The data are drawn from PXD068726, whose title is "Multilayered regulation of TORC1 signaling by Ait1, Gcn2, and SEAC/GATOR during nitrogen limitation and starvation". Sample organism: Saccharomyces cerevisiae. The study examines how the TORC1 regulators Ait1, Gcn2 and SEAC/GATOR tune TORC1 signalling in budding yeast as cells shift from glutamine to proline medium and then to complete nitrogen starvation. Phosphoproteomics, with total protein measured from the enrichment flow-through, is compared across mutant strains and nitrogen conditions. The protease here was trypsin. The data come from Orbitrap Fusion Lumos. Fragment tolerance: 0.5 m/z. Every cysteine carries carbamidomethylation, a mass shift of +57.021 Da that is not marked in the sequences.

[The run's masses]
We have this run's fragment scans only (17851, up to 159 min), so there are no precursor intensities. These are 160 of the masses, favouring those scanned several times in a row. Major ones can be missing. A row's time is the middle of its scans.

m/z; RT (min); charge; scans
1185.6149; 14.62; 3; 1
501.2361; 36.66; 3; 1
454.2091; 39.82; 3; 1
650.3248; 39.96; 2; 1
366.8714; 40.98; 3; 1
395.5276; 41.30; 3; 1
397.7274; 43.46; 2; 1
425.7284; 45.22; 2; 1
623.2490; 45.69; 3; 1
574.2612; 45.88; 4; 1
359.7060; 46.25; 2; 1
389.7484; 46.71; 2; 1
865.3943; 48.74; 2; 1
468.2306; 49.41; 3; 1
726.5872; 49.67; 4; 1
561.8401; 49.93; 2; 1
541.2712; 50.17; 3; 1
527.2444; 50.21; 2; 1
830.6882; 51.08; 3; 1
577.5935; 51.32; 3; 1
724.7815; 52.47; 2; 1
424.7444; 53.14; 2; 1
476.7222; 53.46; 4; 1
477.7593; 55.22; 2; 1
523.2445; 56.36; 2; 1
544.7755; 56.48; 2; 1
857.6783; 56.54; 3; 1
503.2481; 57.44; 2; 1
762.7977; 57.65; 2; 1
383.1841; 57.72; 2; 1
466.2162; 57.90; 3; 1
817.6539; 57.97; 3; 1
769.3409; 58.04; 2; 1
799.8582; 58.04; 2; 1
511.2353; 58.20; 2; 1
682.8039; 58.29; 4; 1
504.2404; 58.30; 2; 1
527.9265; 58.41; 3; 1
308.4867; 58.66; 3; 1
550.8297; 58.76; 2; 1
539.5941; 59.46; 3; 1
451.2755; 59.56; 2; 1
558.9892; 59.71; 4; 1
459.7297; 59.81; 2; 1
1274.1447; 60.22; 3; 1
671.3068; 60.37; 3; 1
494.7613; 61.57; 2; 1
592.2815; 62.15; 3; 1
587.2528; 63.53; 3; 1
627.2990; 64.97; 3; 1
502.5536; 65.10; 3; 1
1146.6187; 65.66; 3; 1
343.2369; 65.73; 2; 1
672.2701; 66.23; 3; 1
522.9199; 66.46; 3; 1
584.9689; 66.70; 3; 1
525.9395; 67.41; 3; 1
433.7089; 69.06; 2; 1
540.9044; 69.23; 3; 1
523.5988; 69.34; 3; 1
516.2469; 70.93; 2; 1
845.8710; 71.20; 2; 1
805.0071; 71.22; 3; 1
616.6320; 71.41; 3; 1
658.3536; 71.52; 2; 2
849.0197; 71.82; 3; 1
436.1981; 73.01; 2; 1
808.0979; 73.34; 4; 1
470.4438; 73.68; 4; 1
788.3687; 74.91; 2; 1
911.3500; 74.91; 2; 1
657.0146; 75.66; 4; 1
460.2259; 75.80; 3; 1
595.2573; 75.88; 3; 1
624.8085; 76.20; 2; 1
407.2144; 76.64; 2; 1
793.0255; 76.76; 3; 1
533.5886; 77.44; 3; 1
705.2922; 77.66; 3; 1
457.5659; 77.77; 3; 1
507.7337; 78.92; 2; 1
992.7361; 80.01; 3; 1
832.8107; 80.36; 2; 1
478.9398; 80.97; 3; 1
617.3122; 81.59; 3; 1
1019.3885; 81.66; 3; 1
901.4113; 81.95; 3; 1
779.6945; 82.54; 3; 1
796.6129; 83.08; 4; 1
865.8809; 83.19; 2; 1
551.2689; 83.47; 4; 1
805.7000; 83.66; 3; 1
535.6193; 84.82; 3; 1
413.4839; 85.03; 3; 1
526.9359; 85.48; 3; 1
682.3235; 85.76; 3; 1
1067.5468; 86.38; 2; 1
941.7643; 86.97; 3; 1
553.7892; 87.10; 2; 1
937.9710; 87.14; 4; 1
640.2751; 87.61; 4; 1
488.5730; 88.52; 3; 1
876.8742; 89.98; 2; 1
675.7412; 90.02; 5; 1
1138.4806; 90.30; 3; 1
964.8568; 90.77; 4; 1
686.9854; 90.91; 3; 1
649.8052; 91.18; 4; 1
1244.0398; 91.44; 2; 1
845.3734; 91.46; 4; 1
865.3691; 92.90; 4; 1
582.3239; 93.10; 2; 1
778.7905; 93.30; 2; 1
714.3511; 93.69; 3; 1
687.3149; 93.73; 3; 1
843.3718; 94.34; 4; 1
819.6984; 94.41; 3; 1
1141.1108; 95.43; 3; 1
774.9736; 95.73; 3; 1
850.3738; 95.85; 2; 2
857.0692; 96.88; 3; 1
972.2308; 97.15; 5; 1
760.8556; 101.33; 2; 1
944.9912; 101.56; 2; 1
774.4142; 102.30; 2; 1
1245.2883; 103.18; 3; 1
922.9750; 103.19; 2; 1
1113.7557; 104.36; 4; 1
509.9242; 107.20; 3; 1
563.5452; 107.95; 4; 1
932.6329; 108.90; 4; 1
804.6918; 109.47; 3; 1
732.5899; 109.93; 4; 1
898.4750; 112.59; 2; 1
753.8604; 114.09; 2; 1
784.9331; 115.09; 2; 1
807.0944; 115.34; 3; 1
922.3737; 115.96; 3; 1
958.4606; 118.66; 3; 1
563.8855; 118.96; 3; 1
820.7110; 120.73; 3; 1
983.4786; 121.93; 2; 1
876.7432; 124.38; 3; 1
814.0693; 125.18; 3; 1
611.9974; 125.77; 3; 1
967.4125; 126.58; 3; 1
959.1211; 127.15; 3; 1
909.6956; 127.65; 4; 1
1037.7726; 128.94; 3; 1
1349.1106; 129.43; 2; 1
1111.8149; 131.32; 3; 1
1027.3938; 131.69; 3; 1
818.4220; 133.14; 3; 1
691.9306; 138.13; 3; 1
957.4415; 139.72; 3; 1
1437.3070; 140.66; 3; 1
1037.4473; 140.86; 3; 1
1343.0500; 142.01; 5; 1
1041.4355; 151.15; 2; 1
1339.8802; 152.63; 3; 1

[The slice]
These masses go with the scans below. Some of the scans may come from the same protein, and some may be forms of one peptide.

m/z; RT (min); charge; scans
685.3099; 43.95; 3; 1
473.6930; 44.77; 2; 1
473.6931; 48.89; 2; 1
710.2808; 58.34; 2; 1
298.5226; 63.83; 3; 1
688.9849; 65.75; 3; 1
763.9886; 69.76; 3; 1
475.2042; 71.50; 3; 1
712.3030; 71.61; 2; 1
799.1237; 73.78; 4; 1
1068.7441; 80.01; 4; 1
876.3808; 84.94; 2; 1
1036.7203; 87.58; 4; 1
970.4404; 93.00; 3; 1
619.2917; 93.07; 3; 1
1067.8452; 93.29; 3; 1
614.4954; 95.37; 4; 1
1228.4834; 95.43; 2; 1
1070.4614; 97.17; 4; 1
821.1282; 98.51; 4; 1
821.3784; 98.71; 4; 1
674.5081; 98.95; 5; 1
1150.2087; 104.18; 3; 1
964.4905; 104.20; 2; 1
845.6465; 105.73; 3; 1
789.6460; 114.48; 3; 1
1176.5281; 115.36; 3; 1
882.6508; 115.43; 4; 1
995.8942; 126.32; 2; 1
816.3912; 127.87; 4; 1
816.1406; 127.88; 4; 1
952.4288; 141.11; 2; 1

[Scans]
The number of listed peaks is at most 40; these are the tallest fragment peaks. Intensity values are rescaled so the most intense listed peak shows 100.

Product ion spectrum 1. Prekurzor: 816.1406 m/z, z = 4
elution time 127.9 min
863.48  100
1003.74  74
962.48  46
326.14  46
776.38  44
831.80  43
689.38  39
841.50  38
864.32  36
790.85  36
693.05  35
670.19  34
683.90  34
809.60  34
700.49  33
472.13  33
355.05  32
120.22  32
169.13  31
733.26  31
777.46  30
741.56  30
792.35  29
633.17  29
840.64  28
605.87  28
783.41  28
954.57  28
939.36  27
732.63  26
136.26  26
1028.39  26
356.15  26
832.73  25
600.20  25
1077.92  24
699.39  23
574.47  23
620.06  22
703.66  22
Fragment ions: y6 = 574.47; y7 = 689.38; y8 = 776.38; y9 = 863.48; y10 = 962.48; b17++ = 939.36; b18++ = 1003.74; b13-H3PO4++ = 693.05; b18-H3PO4++ = 954.57; b19-H3PO4++ = 1028.39; b16-H3PO4++ or b15++ = 840.64; F immonium = 120.22; y9 M+1 = 864.32
Call: HSQSRAFLSEDGS(+79.97)PTPVEFFVSSDAASVVK - 35%; or HSQSRAFLS(+79.97)EDGSPTPVEFFVSSDAASVVK - 20%; or HS(+79.97)QSRAFLSEDGSPTPVEFFVSSDAASVVK - 15%; or HSQS(+79.97)RAFLSEDGSPTPVEFFVSSDAASVVK - 10%

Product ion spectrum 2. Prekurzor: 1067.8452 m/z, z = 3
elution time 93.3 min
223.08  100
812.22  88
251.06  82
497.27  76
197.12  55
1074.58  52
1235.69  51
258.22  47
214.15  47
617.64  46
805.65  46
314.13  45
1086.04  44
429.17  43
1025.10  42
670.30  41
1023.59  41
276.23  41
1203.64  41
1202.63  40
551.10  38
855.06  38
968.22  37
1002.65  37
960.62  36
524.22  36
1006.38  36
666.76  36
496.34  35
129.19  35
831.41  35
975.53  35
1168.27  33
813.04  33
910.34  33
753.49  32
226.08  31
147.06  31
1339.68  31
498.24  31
Fragment ions: y1 = 147.06; y2 = 276.23; y5 = 617.64; y9 = 1074.58; y10 = 1202.63; y11 = 1339.68; y18++ = 1025.10; y21++ = 1168.27; y1-H2O = 129.19; b5-H2O = 496.34; a2 = 214.15; b7-H3PO4 or y11++ = 670.30; y14++ or y22+++ = 812.22
Call: QLGNTS(+79.97)SVANTPSEIPDAHKAEQEDIIEK - 45%; or QLGNTSS(+79.97)VANTPSEIPDAHKAEQEDIIEK - 35%; or QLGNTSSVANT(+79.97)PSEIPDAHKAEQEDIIEK - 5%

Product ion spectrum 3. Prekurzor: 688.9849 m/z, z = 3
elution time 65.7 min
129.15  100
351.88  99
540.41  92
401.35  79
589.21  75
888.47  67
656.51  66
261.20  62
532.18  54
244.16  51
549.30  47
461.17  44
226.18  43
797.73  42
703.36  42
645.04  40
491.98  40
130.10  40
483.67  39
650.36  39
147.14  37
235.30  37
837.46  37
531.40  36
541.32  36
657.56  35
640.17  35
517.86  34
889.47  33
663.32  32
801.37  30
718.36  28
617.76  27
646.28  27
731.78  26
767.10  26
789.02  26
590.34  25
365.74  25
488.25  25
Fragment ions: y1 = 147.14; y2 = 261.20; y4 = 488.25; y9 = 888.47; b5++ = 365.74; b6 = 801.37; b6++ = 401.35; b10++ = 617.76; b9-H3PO4++ = 540.41; b15-H3PO4++ = 797.73; a1 or y1-H2O = 129.15; b8++ or b15-H3PO4+++ = 532.18; y5 or b9++ = 589.21; b12++ or b6-H3PO4 = 703.36; precursor-H3PO4+++ = 656.51; y9 M+1 = 889.47
Call: RRS(+79.97)SYAFN(+0.98)NGNGATNLNK - 40%; or RRS(+79.97)SYAFNN(+0.98)GNGATNLNK - 35%; or RRS(+79.97)SYAFNNGNGATN(+0.98)LNK - 5%

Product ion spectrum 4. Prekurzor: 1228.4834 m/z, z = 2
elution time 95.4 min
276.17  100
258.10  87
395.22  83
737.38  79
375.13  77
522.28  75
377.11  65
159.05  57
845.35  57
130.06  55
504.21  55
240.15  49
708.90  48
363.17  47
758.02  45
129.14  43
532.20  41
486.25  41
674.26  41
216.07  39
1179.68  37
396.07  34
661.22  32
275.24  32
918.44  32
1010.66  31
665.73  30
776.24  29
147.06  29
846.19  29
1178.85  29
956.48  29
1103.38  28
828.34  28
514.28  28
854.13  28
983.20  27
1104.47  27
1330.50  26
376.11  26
Fragment ions: y1 = 147.06; y2 = 276.17; y3 = 375.13; y4 = 522.28; y6 = 737.38; y8 = 1010.66; b2 = 258.10; b3 = 395.22; b4 = 532.20; b5 = 661.22; b6 = 776.24; b10 = 1330.50; b10++ = 665.73; y1-H2O = 129.14; b2-H2O = 240.15; b3-H2O = 377.11; b4-H2O = 514.28; b7-H3PO4 = 845.35; b9-H3PO4 = 1103.38; b11-H3PO4++ = 674.26; b14-H3PO4++ = 854.13; b15-H3PO4++ = 918.44; precursor-H3PO4++ = 1178.85; W immonium = 159.05; y3 M+1 = 376.11; b7-H3PO4 M+1 = 846.19
Call: EQHHEDS(+79.97)EEEDSWSQFVEK via the M+1 peak - 95%

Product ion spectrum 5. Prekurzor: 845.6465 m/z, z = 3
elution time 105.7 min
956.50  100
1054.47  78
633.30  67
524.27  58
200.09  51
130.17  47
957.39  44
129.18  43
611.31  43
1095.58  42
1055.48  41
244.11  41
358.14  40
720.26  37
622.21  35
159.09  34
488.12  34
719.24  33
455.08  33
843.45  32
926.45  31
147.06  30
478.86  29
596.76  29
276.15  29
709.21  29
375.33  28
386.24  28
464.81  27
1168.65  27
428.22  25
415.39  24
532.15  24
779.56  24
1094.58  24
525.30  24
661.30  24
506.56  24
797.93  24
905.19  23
Fragment ions: y1 = 147.06; y2 = 276.15; y3 = 375.33; b4 = 532.15; b5 = 661.30; y1-H2O = 129.18; y6-H3PO4 = 719.24; b12-H3PO4+++ = 478.86; b14-H3PO4+++ = 596.76; W immonium = 159.09
Call: EQHHEDS(+79.97)EEEDSWS(+79.97)QFVEK - 35%; or EQHHEDSEEEDS(+79.97)WS(+79.97)QFVEK - 30%; or EQHHEDS(+79.97)EEEDS(+79.97)WSQFVEK - 20%

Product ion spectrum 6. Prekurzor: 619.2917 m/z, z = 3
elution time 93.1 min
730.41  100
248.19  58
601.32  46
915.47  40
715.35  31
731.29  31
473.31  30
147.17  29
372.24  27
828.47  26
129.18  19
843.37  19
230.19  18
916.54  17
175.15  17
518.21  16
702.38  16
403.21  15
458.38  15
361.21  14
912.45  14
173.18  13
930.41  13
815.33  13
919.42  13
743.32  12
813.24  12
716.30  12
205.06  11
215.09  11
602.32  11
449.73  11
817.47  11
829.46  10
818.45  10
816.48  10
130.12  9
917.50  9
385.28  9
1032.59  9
Fragment ions: y1 = 175.15; y3 = 403.21; y4 = 518.21; y6 = 813.24; b3 = 385.28; b5 = 601.32; b6 = 730.41; b7 = 843.37; b8 = 930.41; y6-H3PO4 = 715.35; y7-H3PO4 = 828.47; y8-H3PO4 = 915.47; y8-H3PO4++ = 458.38; b8-H2O = 912.45; a1 = 129.18; b5 M+1 = 602.32; y6-H3PO4 M+1 = 716.30; b6 M+1 = 731.29; y7-H3PO4 M+1 = 829.46; y8-H3PO4 M+1 = 916.54
Call: RIDSEEISLS(+79.97)QDVER - 98%

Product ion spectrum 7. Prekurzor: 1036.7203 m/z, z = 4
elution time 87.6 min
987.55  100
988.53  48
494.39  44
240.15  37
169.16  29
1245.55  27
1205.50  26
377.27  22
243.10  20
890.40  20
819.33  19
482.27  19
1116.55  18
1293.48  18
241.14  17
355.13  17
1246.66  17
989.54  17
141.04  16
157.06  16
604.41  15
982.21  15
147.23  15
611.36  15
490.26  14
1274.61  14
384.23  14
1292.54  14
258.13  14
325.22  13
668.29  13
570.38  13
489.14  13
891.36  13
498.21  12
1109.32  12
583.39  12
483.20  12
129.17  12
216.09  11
Fragment ions: y1 = 147.23; y3 = 377.27; y4 = 490.26; y5 = 604.41; y7 = 819.33; y9 = 987.55; y9++ = 494.39; y10 = 1116.55; y11 = 1245.55; b4 = 489.14; b11 = 1205.50; b12 = 1292.54; y1-H2O = 129.17; y2-H2O = 258.13; b8 or y8 = 890.40; y9 M+1 = 988.53; y11 M+1 = 1246.66
Call: DDEESKGESEVSPQEQNQEQGSEPAAIEEPASQNITEK - 90%

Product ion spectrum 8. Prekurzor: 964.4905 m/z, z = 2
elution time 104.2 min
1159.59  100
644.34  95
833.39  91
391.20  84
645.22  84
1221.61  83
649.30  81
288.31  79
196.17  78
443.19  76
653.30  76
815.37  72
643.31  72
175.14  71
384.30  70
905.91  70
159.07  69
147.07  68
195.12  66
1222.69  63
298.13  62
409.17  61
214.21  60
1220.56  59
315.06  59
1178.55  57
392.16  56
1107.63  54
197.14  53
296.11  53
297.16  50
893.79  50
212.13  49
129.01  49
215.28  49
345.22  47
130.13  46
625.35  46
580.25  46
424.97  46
Fragment ions: y1 = 147.07; y3 = 345.22; y10 = 1178.55; b2 = 315.06; b3 = 443.19; b5 = 653.30; y1-H2O = 129.01; y6-H3PO4 = 644.34; b2-NH3 = 298.13; W immonium = 159.07
Call: KWQPLPPEPLDTT(+79.97)PTK - 75%; or KWQPLPPEPLDT(+79.97)TPTK - 15%

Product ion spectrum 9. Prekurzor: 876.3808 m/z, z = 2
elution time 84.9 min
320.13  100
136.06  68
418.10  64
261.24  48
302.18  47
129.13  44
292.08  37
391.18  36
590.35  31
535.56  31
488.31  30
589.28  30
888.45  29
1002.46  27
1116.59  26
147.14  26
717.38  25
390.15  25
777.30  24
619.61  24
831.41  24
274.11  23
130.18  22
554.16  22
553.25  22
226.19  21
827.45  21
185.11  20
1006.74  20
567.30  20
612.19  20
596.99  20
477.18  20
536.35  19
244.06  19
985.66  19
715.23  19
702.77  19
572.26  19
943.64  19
Fragment ions: y1 = 147.14; y2 = 261.24; y4 = 488.31; y5 = 589.28; y7 = 717.38; y8 = 831.41; y9 = 888.45; y10 = 1002.46; y11 = 1116.59; b3 = 418.10; y1-H2O = 129.13; y2-NH3 = 244.06; y5-NH3 = 572.26; b3-H3PO4 = 320.13; b4-H3PO4 = 391.18; a3 = 390.15; precursor-H3PO4++ = 827.45; Y immonium = 136.06
Call: SS(+79.97)YAFNNGNGATNLNK - 60%; or S(+79.97)SYAFNNGNGATNLNK - 40%

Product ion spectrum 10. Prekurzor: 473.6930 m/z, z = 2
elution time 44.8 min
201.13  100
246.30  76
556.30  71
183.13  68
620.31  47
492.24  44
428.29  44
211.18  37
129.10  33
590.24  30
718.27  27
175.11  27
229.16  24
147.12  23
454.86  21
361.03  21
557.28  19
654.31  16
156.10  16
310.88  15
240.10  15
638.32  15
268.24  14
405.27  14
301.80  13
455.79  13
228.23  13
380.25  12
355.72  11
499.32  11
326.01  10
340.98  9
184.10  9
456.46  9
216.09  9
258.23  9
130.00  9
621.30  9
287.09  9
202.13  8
Fragment ions: y1 = 175.11; y4 = 590.24; y6 = 718.27; b2 = 229.16; y3-H2O = 405.27; y4-H3PO4 = 492.24; y6-H3PO4 = 620.31; y6-H3PO4++ = 310.88; b2-H2O = 211.18; b3-H2O = 268.24; a2 = 201.13; a3 or y2-H2O = 258.23; y6-H3PO4 M+1 = 621.30
Call: EVGAS(+79.97)M(+15.99)TR - 65%; or EVGASM(+15.99)T(+79.97)R - 25%

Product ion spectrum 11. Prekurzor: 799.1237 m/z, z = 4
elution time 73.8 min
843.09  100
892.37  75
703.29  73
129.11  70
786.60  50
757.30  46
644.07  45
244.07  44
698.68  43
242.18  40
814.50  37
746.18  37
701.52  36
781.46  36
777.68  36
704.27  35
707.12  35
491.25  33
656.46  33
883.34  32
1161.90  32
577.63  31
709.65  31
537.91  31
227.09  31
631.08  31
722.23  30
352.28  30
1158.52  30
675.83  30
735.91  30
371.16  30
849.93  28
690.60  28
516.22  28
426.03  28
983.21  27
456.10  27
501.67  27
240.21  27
Fragment ions: y4 = 491.25; y6 = 703.29; b2 = 242.18; b6 = 757.30; y1-H2O = 129.11; y10-H3PO4 = 1158.52; y15-H3PO4++ = 843.09; y6++ or b3-H2O = 352.28; y15++ or y16-H3PO4++ = 892.37; y6 M+1 = 704.27
Call: IQKEEEPENNTVIEGVKEES(+79.97)QPDENTK - 90%

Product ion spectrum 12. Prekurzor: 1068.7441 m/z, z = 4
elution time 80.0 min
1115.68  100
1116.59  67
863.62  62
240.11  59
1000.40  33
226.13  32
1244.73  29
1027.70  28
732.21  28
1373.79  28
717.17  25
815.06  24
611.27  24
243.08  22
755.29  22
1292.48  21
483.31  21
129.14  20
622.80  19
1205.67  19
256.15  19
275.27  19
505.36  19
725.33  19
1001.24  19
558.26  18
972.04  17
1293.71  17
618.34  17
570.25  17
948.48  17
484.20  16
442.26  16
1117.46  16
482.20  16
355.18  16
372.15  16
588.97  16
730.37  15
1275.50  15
Relative to scan 7, this peptide measures about 128.10 Da heavier. Recurring here: that scan's b11 and b12. Moved by the same mass: scan 7's y1 to 275.27 (y2 here), y3 to 505.36 (y4 here), y4 to 618.34 (y5 here), y9 to 1115.68 (y10 here), y10 to 1244.73 (y11 here).
Fragment ions: y2 = 275.27; y4 = 505.36; y5 = 618.34; y10 = 1115.68; y11 = 1244.73; y11++ = 622.80; y12 = 1373.79; y16++ = 863.62; y19++ = 1000.40; b11 = 1205.67; b12 = 1292.48; y1-H2O = 129.14; b5-H2O = 558.26; b12-NH3 = 1275.50; y15++ or b15-H2O++ = 815.06; y10 M+1 = 1116.59
Call: DDEESKGESEVSPQEQNQEQGSEPAAIEEPASQNITEKK - 90%

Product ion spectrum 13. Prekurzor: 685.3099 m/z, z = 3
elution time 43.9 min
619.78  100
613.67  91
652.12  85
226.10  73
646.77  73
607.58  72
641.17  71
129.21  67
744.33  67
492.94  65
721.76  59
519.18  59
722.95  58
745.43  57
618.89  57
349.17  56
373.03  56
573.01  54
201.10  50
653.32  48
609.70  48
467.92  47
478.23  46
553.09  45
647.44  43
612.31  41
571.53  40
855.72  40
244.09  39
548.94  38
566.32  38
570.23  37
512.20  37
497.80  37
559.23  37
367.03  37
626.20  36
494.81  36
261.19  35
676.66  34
Fragment ions: y2 = 261.19; y4 = 519.18; y5 = 647.44; y6 = 744.33; y12++ = 721.76; a2 = 201.10
Call: EVSS(+79.97)EPKETNEPKEENK - 50%; or EVS(+79.97)SEPKETNEPKEENK - 35%; or EVSSEPKET(+79.97)NEPKEENK - 5%

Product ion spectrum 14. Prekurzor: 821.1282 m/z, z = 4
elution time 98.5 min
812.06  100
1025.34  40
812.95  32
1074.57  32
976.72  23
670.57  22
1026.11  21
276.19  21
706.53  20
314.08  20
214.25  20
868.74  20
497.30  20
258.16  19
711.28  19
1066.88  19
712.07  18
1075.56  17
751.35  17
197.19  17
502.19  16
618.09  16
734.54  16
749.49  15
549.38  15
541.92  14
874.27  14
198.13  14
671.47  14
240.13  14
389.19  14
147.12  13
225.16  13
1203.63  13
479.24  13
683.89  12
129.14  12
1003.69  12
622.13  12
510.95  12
Fragment ions: y1 = 147.12; y2 = 276.19; y3 = 389.19; y7 = 874.27; y8 = 1003.69; y9 = 1074.57; y11++ = 670.57; y14++ = 812.06; y14+++ = 541.92; y15++ = 868.74; y17++ = 976.72; y18++ = 1025.34; y18+++ = 683.89; y1-H2O = 129.14; b2-NH3 = 225.16; b5-NH3 = 497.30; a2 = 214.25; y4 or y8++ = 502.19
Call: QLGNTS(+79.97)S(+79.97)VANTPSEIPDAHKAEQEDIIEK - 30%; or QLGNTSS(+79.97)VANT(+79.97)PSEIPDAHKAEQEDIIEK - 25%; or QLGNTS(+79.97)SVANT(+79.97)PSEIPDAHKAEQEDIIEK - 20%; or QLGNT(+79.97)SS(+79.97)VANTPSEIPDAHKAEQEDIIEK - 5%

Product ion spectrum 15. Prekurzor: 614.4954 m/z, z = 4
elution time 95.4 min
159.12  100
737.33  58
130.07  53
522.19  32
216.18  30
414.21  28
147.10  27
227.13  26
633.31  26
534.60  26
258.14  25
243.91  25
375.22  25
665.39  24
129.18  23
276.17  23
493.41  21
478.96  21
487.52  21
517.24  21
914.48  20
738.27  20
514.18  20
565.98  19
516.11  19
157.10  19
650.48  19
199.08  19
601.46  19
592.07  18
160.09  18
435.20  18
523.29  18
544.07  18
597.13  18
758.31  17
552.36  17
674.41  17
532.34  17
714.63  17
Fragment ions: y1 = 147.10; y2 = 276.17; y3 = 375.22; y4 = 522.19; y5 = 650.48; y6 = 737.33; b2 = 258.14; b4 = 532.34; b9++ = 601.46; b4-H2O = 514.18; b9-H3PO4++ = 552.36; b11-H3PO4++ = 674.41; y5-NH3 or a5 = 633.31; W immonium = 159.12; y6 M+1 = 738.27
Call: EQHHEDS(+79.97)EEEDSWSQFVEK - 80%; or EQHHEDSEEEDS(+79.97)WSQFVEK - 15%

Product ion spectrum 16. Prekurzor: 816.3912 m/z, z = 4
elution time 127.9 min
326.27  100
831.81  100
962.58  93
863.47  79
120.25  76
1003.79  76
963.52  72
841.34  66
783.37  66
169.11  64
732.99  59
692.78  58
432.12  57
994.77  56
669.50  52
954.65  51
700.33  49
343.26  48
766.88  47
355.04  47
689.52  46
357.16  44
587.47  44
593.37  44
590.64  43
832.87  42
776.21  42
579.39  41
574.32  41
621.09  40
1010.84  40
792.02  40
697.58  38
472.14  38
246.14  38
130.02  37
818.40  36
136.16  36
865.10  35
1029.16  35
Fragment ions: y2 = 246.14; y4 = 432.12; y6 = 574.32; y7 = 689.52; y8 = 776.21; y9 = 863.47; y10 = 962.58; b18++ = 1003.79; b18+++ = 669.50; b18-H3PO4++ = 954.65; precursor-H3PO4++++ = 792.02; F immonium = 120.25; y10 M+1 = 963.52
Call: HSQSRAFLSEDGS(+79.97)PTPVEFFVSSDAASVVK via the M+1 peak - 30%; or HSQSRAFLS(+79.97)EDGSPTPVEFFVSSDAASVVK via the M+1 peak - 20%; or HS(+79.97)QSRAFLSEDGSPTPVEFFVSSDAASVVK via the M+1 peak - 15%; or HSQS(+79.97)RAFLSEDGSPTPVEFFVSSDAASVVK via the M+1 peak - 10%

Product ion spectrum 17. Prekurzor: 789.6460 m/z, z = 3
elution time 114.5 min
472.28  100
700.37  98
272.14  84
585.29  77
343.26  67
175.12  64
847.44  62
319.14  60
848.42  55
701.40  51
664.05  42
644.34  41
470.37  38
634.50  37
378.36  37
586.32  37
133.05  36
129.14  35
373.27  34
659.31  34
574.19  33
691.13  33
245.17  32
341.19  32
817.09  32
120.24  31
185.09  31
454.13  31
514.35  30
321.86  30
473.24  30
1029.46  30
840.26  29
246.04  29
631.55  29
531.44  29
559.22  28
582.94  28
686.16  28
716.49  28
Fragment ions: no assignments
Call: unknown

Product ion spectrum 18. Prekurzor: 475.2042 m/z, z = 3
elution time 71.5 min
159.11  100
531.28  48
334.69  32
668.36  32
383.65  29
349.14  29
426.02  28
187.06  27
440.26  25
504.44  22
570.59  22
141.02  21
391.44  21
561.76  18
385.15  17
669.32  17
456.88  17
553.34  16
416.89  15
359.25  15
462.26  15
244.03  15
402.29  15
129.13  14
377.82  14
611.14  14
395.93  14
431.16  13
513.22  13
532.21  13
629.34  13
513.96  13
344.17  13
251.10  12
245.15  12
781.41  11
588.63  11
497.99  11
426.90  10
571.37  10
Fragment ions: y3 = 349.14; y4 = 462.26; y5 = 629.34; y6++ = 383.65; y7++ = 440.26; y8++ = 497.99; b2 = 187.06; y2-H2O = 244.03; y5-H3PO4 = 531.28; y6-H3PO4 = 668.36; y6-H3PO4++ = 334.69; y7-H3PO4 = 781.41; y7-H3PO4++ = 391.44; a2 = 159.11; y5-H3PO4 M+1 = 532.21; y6-H3PO4 M+1 = 669.32
Call: DANEDLHS(+79.97)LSSR - 80%; or DANEDLHSLSS(+79.97)R - 10%; or DANEDLHSLS(+79.97)SR - 5%

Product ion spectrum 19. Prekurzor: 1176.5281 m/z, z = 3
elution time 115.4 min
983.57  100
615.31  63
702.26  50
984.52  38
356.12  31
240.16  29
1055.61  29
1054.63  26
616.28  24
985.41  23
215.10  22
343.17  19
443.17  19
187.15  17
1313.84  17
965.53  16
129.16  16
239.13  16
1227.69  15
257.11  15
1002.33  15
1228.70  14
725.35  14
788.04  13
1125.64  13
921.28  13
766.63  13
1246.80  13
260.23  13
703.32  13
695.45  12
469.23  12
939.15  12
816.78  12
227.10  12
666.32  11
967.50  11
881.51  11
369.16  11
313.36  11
Fragment ions: y2 = 260.23; y5 = 615.31; y9 = 983.57; y10 = 1054.63; y11 = 1125.64; y13 = 1313.84; b2 = 215.10; b3 = 343.17; y1-H2O = 129.16; y9-H2O = 965.53; a2 = 187.15; y6 or b14-H3PO4++ = 702.26; y5 M+1 = 616.28; y9 M+1 = 984.52
Call: DVQKPS(+79.97)DGPSATAS(+79.97)ENEQAAASTAAPALSPEEIK - 20%; or DVQKPSDGPS(+79.97)ATAS(+79.97)ENEQAAASTAAPALSPEEIK - 15%; or DVQKPS(+79.97)DGPS(+79.97)ATASENEQAAASTAAPALSPEEIK - 15%; or DVQKPS(+79.97)DGPSAT(+79.97)ASENEQAAASTAAPALSPEEIK - 10%

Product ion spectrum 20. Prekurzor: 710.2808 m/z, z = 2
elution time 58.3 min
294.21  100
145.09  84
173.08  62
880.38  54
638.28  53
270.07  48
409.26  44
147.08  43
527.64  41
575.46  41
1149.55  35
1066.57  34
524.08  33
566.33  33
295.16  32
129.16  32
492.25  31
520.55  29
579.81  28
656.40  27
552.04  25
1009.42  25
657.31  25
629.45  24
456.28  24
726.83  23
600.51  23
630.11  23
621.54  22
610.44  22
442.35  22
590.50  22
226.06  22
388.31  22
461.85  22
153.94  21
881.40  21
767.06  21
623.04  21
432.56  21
Fragment ions: y1 = 147.08; y2 = 294.21; y3 = 409.26; y4 = 524.08; y5 = 638.28; y7 = 880.38; y8 = 1009.42; y9 = 1066.57; b2 = 173.08; y1-H2O = 129.16; y10-H3PO4 = 1149.55; y10-H3PO4++ = 575.46; a2 = 145.09; y7 M+1 = 881.40
Call: TAT(+79.97)GENQNDDFK - 98%

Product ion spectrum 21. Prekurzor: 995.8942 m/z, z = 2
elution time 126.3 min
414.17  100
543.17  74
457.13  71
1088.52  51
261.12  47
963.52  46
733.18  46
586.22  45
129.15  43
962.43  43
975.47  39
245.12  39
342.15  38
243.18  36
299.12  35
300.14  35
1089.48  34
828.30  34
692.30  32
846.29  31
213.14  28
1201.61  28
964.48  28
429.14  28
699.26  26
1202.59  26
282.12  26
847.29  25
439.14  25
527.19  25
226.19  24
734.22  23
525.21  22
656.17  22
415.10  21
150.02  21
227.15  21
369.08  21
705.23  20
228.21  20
Fragment ions: y1 = 150.02; b2 = 243.18; b6 = 699.26; b7 = 828.30; b8 = 975.47; b9 = 1088.52; b10 = 1201.61; y2-H2O = 261.12; y6-H3PO4 = 692.30; b2-NH3 = 226.19; b9 M+1 = 1089.48; b10 M+1 = 1202.59
Call: KNPDEDEFLINS(+79.97)DDEM - 90%

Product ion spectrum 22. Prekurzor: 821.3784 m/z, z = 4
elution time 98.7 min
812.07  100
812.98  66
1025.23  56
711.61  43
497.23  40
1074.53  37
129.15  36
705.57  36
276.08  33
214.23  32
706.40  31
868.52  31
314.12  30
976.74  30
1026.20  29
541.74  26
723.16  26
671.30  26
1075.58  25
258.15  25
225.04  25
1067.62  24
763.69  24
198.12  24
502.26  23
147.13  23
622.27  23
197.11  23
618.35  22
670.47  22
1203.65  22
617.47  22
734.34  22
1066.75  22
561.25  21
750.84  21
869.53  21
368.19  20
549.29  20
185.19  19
Fragment ions: y1 = 147.13; y2 = 276.08; y4 = 502.26; y9 = 1074.53; y11++ = 670.47; y13++ = 763.69; y14++ = 812.07; y14+++ = 541.74; y15++ = 868.52; y16+++ = 622.27; y17++ = 976.74; y18++ = 1025.23; y1-H2O = 129.15; y2-H2O = 258.15; y19-H3PO4++ = 1066.75; y19-H3PO4+++ = 711.61; b2-NH3 = 225.04; b5-NH3 = 497.23; a2 = 214.23; y5 or b11++ = 617.47; y9 M+1 = 1075.58
Call: QLGNTSS(+79.97)VANT(+79.97)PSEIPDAHKAEQEDIIEK via the M+1 peak - 35%; or QLGNTS(+79.97)S(+79.97)VANTPSEIPDAHKAEQEDIIEK via the M+1 peak - 25%; or QLGNTS(+79.97)SVANT(+79.97)PSEIPDAHKAEQEDIIEK via the M+1 peak - 20%; or QLGNTSSVANT(+79.97)PS(+79.97)EIPDAHKAEQEDIIEK via the M+1 peak - 5%

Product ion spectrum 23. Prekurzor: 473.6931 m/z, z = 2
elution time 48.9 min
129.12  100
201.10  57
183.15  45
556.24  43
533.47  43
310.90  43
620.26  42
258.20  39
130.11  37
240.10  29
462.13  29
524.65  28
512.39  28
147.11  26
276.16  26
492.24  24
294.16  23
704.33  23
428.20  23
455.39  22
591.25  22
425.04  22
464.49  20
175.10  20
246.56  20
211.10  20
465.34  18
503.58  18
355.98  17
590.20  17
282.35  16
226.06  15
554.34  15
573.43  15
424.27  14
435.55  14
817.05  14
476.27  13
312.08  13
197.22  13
Fragment ions: y1 = 175.10; y2 = 276.16; y4 = 590.20; y4-H3PO4 = 492.24; y5-H3PO4++ = 282.35; y6-H3PO4 = 620.26; y6-H3PO4++ = 310.90; b2-H2O = 211.10; a2 = 201.10; a3 = 258.20; precursor-H3PO4++ = 425.04; precursor-H2O++ = 464.49
Call: EVGAS(+79.97)M(+15.99)TR - 60%; or EVGASM(+15.99)T(+79.97)R - 40%

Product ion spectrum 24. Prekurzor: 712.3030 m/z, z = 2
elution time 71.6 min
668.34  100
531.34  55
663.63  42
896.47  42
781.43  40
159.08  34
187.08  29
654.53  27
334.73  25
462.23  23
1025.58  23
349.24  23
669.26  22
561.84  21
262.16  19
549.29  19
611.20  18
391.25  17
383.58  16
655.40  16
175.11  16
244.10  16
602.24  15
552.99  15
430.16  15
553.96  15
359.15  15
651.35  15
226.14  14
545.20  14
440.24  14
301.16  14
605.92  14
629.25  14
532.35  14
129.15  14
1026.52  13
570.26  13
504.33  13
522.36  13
Fragment ions: y1 = 175.11; y2 = 262.16; y3 = 349.24; y4 = 462.23; y5 = 629.25; y6++ = 383.58; y7++ = 440.24; b2 = 187.08; b3 = 301.16; b4 = 430.16; b5 = 545.20; y2-H2O = 244.10; y5-H3PO4 = 531.34; y6-H3PO4 = 668.34; y6-H3PO4++ = 334.73; y7-H3PO4 = 781.43; y7-H3PO4++ = 391.25; y8-H3PO4 = 896.47; y9-H3PO4 = 1025.58; y10-H3PO4++ = 570.26; y11-H3PO4++ = 605.92; a2 = 159.08; precursor-H3PO4++ = 663.63; y5-H3PO4 M+1 = 532.35; y6-H3PO4 M+1 = 669.26; y9-H3PO4 M+1 = 1026.52
Call: DANEDLHS(+79.97)LSSR - 95%

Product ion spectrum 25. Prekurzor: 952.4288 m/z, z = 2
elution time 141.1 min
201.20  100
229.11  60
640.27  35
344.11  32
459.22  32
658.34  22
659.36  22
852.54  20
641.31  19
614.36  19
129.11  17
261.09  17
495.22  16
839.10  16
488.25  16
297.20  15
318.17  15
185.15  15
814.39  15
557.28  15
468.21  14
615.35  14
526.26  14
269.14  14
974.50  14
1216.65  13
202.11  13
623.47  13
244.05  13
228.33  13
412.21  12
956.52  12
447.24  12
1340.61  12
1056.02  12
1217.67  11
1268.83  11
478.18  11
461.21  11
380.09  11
Fragment ions: y2 = 261.09; y4 = 488.25; y8 = 956.52; b2 = 229.11; b3 = 344.11; b4 = 459.22; y1-H2O = 129.11; y2-NH3 = 244.05; y5-H3PO4 = 557.28; y6-H3PO4 = 658.34; a2 = 201.20
Call: DLDDLNFDTVTS(+79.97)NINK - 80%; or DLDDLNFDTVT(+79.97)SNINK - 15%

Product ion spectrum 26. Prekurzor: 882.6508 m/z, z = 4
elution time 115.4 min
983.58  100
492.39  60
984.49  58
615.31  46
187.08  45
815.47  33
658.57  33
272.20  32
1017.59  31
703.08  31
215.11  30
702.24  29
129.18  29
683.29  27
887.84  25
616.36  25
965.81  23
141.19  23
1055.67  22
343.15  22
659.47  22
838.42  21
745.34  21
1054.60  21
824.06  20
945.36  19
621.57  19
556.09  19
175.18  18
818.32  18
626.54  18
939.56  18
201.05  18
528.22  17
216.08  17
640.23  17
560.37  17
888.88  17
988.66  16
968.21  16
Fragment ions: y5 = 615.31; y7 = 815.47; y9 = 983.58; y9++ = 492.39; y10 = 1054.60; b2 = 215.11; b3 = 343.15; y1-H2O = 129.18; b16-H3PO4++ = 824.06; a2 = 187.08; y6 or b14-H3PO4++ = 702.24; y5 M+1 = 616.36; y9 M+1 = 984.49
Call: DVQKPS(+79.97)DGPS(+79.97)ATASENEQAAASTAAPALSPEEIK - 10%; or DVQKPS(+79.97)DGPSATASENEQAAAS(+79.97)TAAPALSPEEIK - 10%; or DVQKPSDGPS(+79.97)ATASENEQAAAS(+79.97)TAAPALSPEEIK - 10%; or DVQKPS(+79.97)DGPSATAS(+79.97)ENEQAAASTAAPALSPEEIK - 10%

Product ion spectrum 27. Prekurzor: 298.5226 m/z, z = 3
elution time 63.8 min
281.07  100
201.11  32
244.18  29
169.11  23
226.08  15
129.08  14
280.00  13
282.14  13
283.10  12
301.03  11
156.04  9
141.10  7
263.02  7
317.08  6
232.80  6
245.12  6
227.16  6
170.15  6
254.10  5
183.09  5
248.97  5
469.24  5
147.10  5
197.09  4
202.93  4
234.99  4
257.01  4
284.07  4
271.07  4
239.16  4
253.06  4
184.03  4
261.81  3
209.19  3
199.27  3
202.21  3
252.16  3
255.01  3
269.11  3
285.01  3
Fragment ions: no assignments
Call: unassigned

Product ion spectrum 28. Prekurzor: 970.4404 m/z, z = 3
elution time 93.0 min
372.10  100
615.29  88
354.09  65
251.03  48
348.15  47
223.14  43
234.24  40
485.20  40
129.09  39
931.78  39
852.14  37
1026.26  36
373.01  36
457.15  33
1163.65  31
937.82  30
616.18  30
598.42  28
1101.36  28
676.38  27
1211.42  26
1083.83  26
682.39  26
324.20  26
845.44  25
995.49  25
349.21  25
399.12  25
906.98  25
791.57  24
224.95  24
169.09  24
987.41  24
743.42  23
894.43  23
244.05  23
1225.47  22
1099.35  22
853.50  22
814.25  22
Fragment ions: y2 = 234.24; y3 = 348.15; y6 = 615.29; y7 = 743.42; y9 = 987.41; y10 = 1101.36; y12++ = 676.38; y14++ = 791.57; b3 = 372.10; b4 = 485.20; b18++ = 1083.83; y1-H2O = 129.09; y21-H3PO4++ = 1163.65; b3-H2O = 354.09; precursor-H3PO4+++ = 937.82; b3 M+1 = 373.01; y6 M+1 = 616.18
Call: FSHLFEGLS(+79.97)DNDDHINDEKPAVNSK via the M+1 peak - 90%

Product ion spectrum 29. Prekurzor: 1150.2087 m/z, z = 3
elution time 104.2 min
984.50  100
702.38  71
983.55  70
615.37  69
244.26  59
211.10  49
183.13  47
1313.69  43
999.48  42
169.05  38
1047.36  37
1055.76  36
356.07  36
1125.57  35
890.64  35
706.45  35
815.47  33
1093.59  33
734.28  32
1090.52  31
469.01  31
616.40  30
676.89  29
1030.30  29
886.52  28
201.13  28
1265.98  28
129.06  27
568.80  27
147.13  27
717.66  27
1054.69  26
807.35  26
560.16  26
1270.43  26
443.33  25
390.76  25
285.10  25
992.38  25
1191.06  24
Fragment ions: y1 = 147.13; y5 = 615.37; y6 = 702.38; y7 = 815.47; y8 = 886.52; y9 = 983.55; y10 = 1054.69; y11 = 1125.57; y13 = 1313.69; b5++ = 285.10; y1-H2O = 129.06; a4 = 443.33; y5 M+1 = 616.40
Call: DVQKPS(+79.97)DGPSATASENEQAAASTAAPALSPEEIK via the M+1 peak - 30%; or DVQKPSDGPS(+79.97)ATASENEQAAASTAAPALSPEEIK via the M+1 peak - 25%; or DVQKPSDGPSATAS(+79.97)ENEQAAASTAAPALSPEEIK via the M+1 peak - 15%; or DVQKPSDGPSAT(+79.97)ASENEQAAASTAAPALSPEEIK via the M+1 peak - 15%

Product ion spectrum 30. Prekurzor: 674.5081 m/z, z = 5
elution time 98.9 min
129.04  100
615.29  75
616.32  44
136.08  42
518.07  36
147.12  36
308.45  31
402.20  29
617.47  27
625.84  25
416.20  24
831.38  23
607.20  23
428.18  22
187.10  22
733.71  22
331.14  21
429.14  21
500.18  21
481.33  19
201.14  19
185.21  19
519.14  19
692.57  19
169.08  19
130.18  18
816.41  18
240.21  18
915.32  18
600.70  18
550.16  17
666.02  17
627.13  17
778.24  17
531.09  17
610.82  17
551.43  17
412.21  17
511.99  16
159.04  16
Fragment ions: y1 = 147.12; y5 = 518.07; y6 = 615.29; y6++ = 308.45; y10++ = 551.43; b5 = 607.20; b7 = 831.38; b7++ = 416.20; b10++ = 610.82; y1-H2O = 129.04; y3-NH3 = 331.14; y5-H2O = 500.18
Call: DTDKFSHLFEGLS(+79.97)DNDDHINDEKPAVNSK via the M+1 peak - 85%

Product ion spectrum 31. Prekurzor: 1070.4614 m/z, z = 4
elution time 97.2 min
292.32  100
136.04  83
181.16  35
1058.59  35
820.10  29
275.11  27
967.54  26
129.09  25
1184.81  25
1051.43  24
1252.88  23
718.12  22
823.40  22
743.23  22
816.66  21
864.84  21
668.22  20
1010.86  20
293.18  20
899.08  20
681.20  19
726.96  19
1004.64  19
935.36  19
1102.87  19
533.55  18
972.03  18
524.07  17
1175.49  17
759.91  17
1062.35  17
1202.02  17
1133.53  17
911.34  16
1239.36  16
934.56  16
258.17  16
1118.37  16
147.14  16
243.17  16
Fragment ions: y1 = 147.14; y2 = 275.11; y8 = 1051.43; b2 = 292.32; y1-H2O = 129.09; y6-NH3 = 743.23; y15-H3PO4++ = 899.08; b20-H3PO4++ = 1202.02; Y immonium = 136.04
Call: YQLQPDDS(+79.97)HYDEEREASKLDPTS(+79.97)YEAYQQQTQQK - 15%; or YQLQPDDSHYDEEREAS(+79.97)KLDPTS(+79.97)YEAYQQQTQQK - 15%; or YQLQPDDS(+79.97)HYDEEREASKLDPT(+79.97)SYEAYQQQTQQK - 10%; or YQLQPDDSHYDEEREAS(+79.97)KLDPT(+79.97)SYEAYQQQTQQK - 5%

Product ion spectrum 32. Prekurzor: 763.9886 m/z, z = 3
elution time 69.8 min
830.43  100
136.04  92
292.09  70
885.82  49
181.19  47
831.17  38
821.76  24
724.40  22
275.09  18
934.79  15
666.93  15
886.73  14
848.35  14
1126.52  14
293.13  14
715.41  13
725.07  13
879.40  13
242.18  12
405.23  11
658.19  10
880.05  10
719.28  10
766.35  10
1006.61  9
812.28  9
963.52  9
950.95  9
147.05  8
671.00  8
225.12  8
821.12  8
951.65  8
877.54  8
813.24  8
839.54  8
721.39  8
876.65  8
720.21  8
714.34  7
Fragment ions: y1 = 147.05; y6 = 719.28; y7 = 848.35; y8 = 963.52; y9 = 1126.52; y13++ = 831.17; y14++ = 879.40; b2 = 292.09; b3 = 405.23; y12-H3PO4++ = 724.40; y13-H2O++ = 821.76; y16-H3PO4++ = 950.95; b2-NH3 = 275.09; y11-H3PO4++ or y16+++ = 666.93; b17+++ or y11++ = 715.41; y15-NH3++ or y15-H2O++ = 934.79; Y immonium = 136.04
Call: YQLQPDDS(+79.97)HYDEEREASK - 99%

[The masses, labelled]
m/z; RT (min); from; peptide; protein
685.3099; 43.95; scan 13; EVSS(+79.97)EPKETNEPKEENK (site uncertain); THO1
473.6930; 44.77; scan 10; EVGAS(+79.97)M(+15.99)TR (site uncertain); GFA1
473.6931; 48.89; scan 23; EVGAS(+79.97)M(+15.99)TR (site uncertain); GFA1
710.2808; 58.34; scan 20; TAT(+79.97)GENQNDDFK; EFR3
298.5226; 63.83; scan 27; not assigned; -
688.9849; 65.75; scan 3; RRS(+79.97)SYAFN(+0.98)NGNGATNLNK (only a guess); PAT1, if the peptide is right
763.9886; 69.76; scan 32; YQLQPDDS(+79.97)HYDEEREASK; YCK2
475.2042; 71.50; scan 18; DANEDLHS(+79.97)LSSR (site uncertain); EFR3
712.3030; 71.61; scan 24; DANEDLHS(+79.97)LSSR; EFR3
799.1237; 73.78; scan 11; IQKEEEPENNTVIEGVKEES(+79.97)QPDENTK; SWI3
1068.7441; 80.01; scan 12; DDEESKGESEVSPQEQNQEQGSEPAAIEEPASQNITEKK; THO1
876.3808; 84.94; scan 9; SS(+79.97)YAFNNGNGATNLNK (site uncertain); PAT1
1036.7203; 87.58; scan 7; DDEESKGESEVSPQEQNQEQGSEPAAIEEPASQNITEK; THO1
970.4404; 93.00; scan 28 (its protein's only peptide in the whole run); FSHLFEGLS(+79.97)DNDDHINDEKPAVNSK via the M+1 peak; RTT107 (rests on one peptide)
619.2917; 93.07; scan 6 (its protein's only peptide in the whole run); RIDSEEISLS(+79.97)QDVER; RTT107 (rests on one peptide)
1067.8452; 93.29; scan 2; QLGNTS(+79.97)SVANTPSEIPDAHKAEQEDIIEK (site uncertain); SWI3
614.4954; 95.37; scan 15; EQHHEDS(+79.97)EEEDSWSQFVEK (site uncertain); CUE5
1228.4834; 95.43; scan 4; EQHHEDS(+79.97)EEEDSWSQFVEK via the M+1 peak; CUE5
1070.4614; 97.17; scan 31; YQLQPDDS(+79.97)HYDEEREASKLDPTS(+79.97)YEAYQQQTQQK (only a guess); YCK2, if the peptide is right
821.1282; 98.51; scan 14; QLGNTS(+79.97)S(+79.97)VANTPSEIPDAHKAEQEDIIEK (only a guess); SWI3, if the peptide is right
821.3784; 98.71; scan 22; QLGNTSS(+79.97)VANT(+79.97)PSEIPDAHKAEQEDIIEK via the M+1 peak (site uncertain); SWI3
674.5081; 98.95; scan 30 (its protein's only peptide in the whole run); DTDKFSHLFEGLS(+79.97)DNDDHINDEKPAVNSK via the M+1 peak; RTT107 (rests on one peptide)
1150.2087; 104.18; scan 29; DVQKPS(+79.97)DGPSATASENEQAAASTAAPALSPEEIK via the M+1 peak (site uncertain); THO1
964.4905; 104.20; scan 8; KWQPLPPEPLDTT(+79.97)PTK (site uncertain); CUE5
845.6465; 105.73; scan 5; EQHHEDS(+79.97)EEEDSWS(+79.97)QFVEK (site uncertain); CUE5
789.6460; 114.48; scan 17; not assigned; -
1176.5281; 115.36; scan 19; DVQKPS(+79.97)DGPSATAS(+79.97)ENEQAAASTAAPALSPEEIK (only a guess); THO1, if the peptide is right
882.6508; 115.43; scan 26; DVQKPS(+79.97)DGPS(+79.97)ATASENEQAAASTAAPALSPEEIK (only a guess); THO1, if the peptide is right
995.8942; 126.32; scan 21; KNPDEDEFLINS(+79.97)DDEM; CUE5
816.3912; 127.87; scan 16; HSQSRAFLSEDGS(+79.97)PTPVEFFVSSDAASVVK via the M+1 peak (only a guess); GFA1, if the peptide is right
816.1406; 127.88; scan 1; HSQSRAFLSEDGS(+79.97)PTPVEFFVSSDAASVVK (only a guess); GFA1, if the peptide is right
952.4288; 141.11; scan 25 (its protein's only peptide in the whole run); DLDDLNFDTVTS(+79.97)NINK (site uncertain); AVO1 (rests on one peptide)

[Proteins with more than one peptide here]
- Scans 2, 11 and 22: 2 peptides of SWI/SNF complex subunit SWI3 (SWI3, P32591). These scans cover residues 166-192 and 225-253 of its 825 residues. Scan 14 may belong here too.
- Scans 4, 5, 8, 15 and 21: 3 peptides of Ubiquitin-binding protein CUE5 (CUE5, Q08412). These scans cover residues 214-232, 372-387 and 396-411 of its 411 residues.
- Scans 6, 28 and 30: 3 peptides of Regulator of Ty1 transposition protein 107 (RTT107, P38850). These scans cover residues 708-736 and 797-811 of its 1070 residues.
- Scans 7, 12, 13 and 29: 4 peptides of Protein THO1 (THO1, P40040). These scans cover residues 37-126 of its 218 residues. Scans 19 and 26 may belong here too.
- Scans 18, 20 and 24: 2 peptides of Protein EFR3 (EFR3, Q03653). These scans cover residues 752-775 of its 782 residues.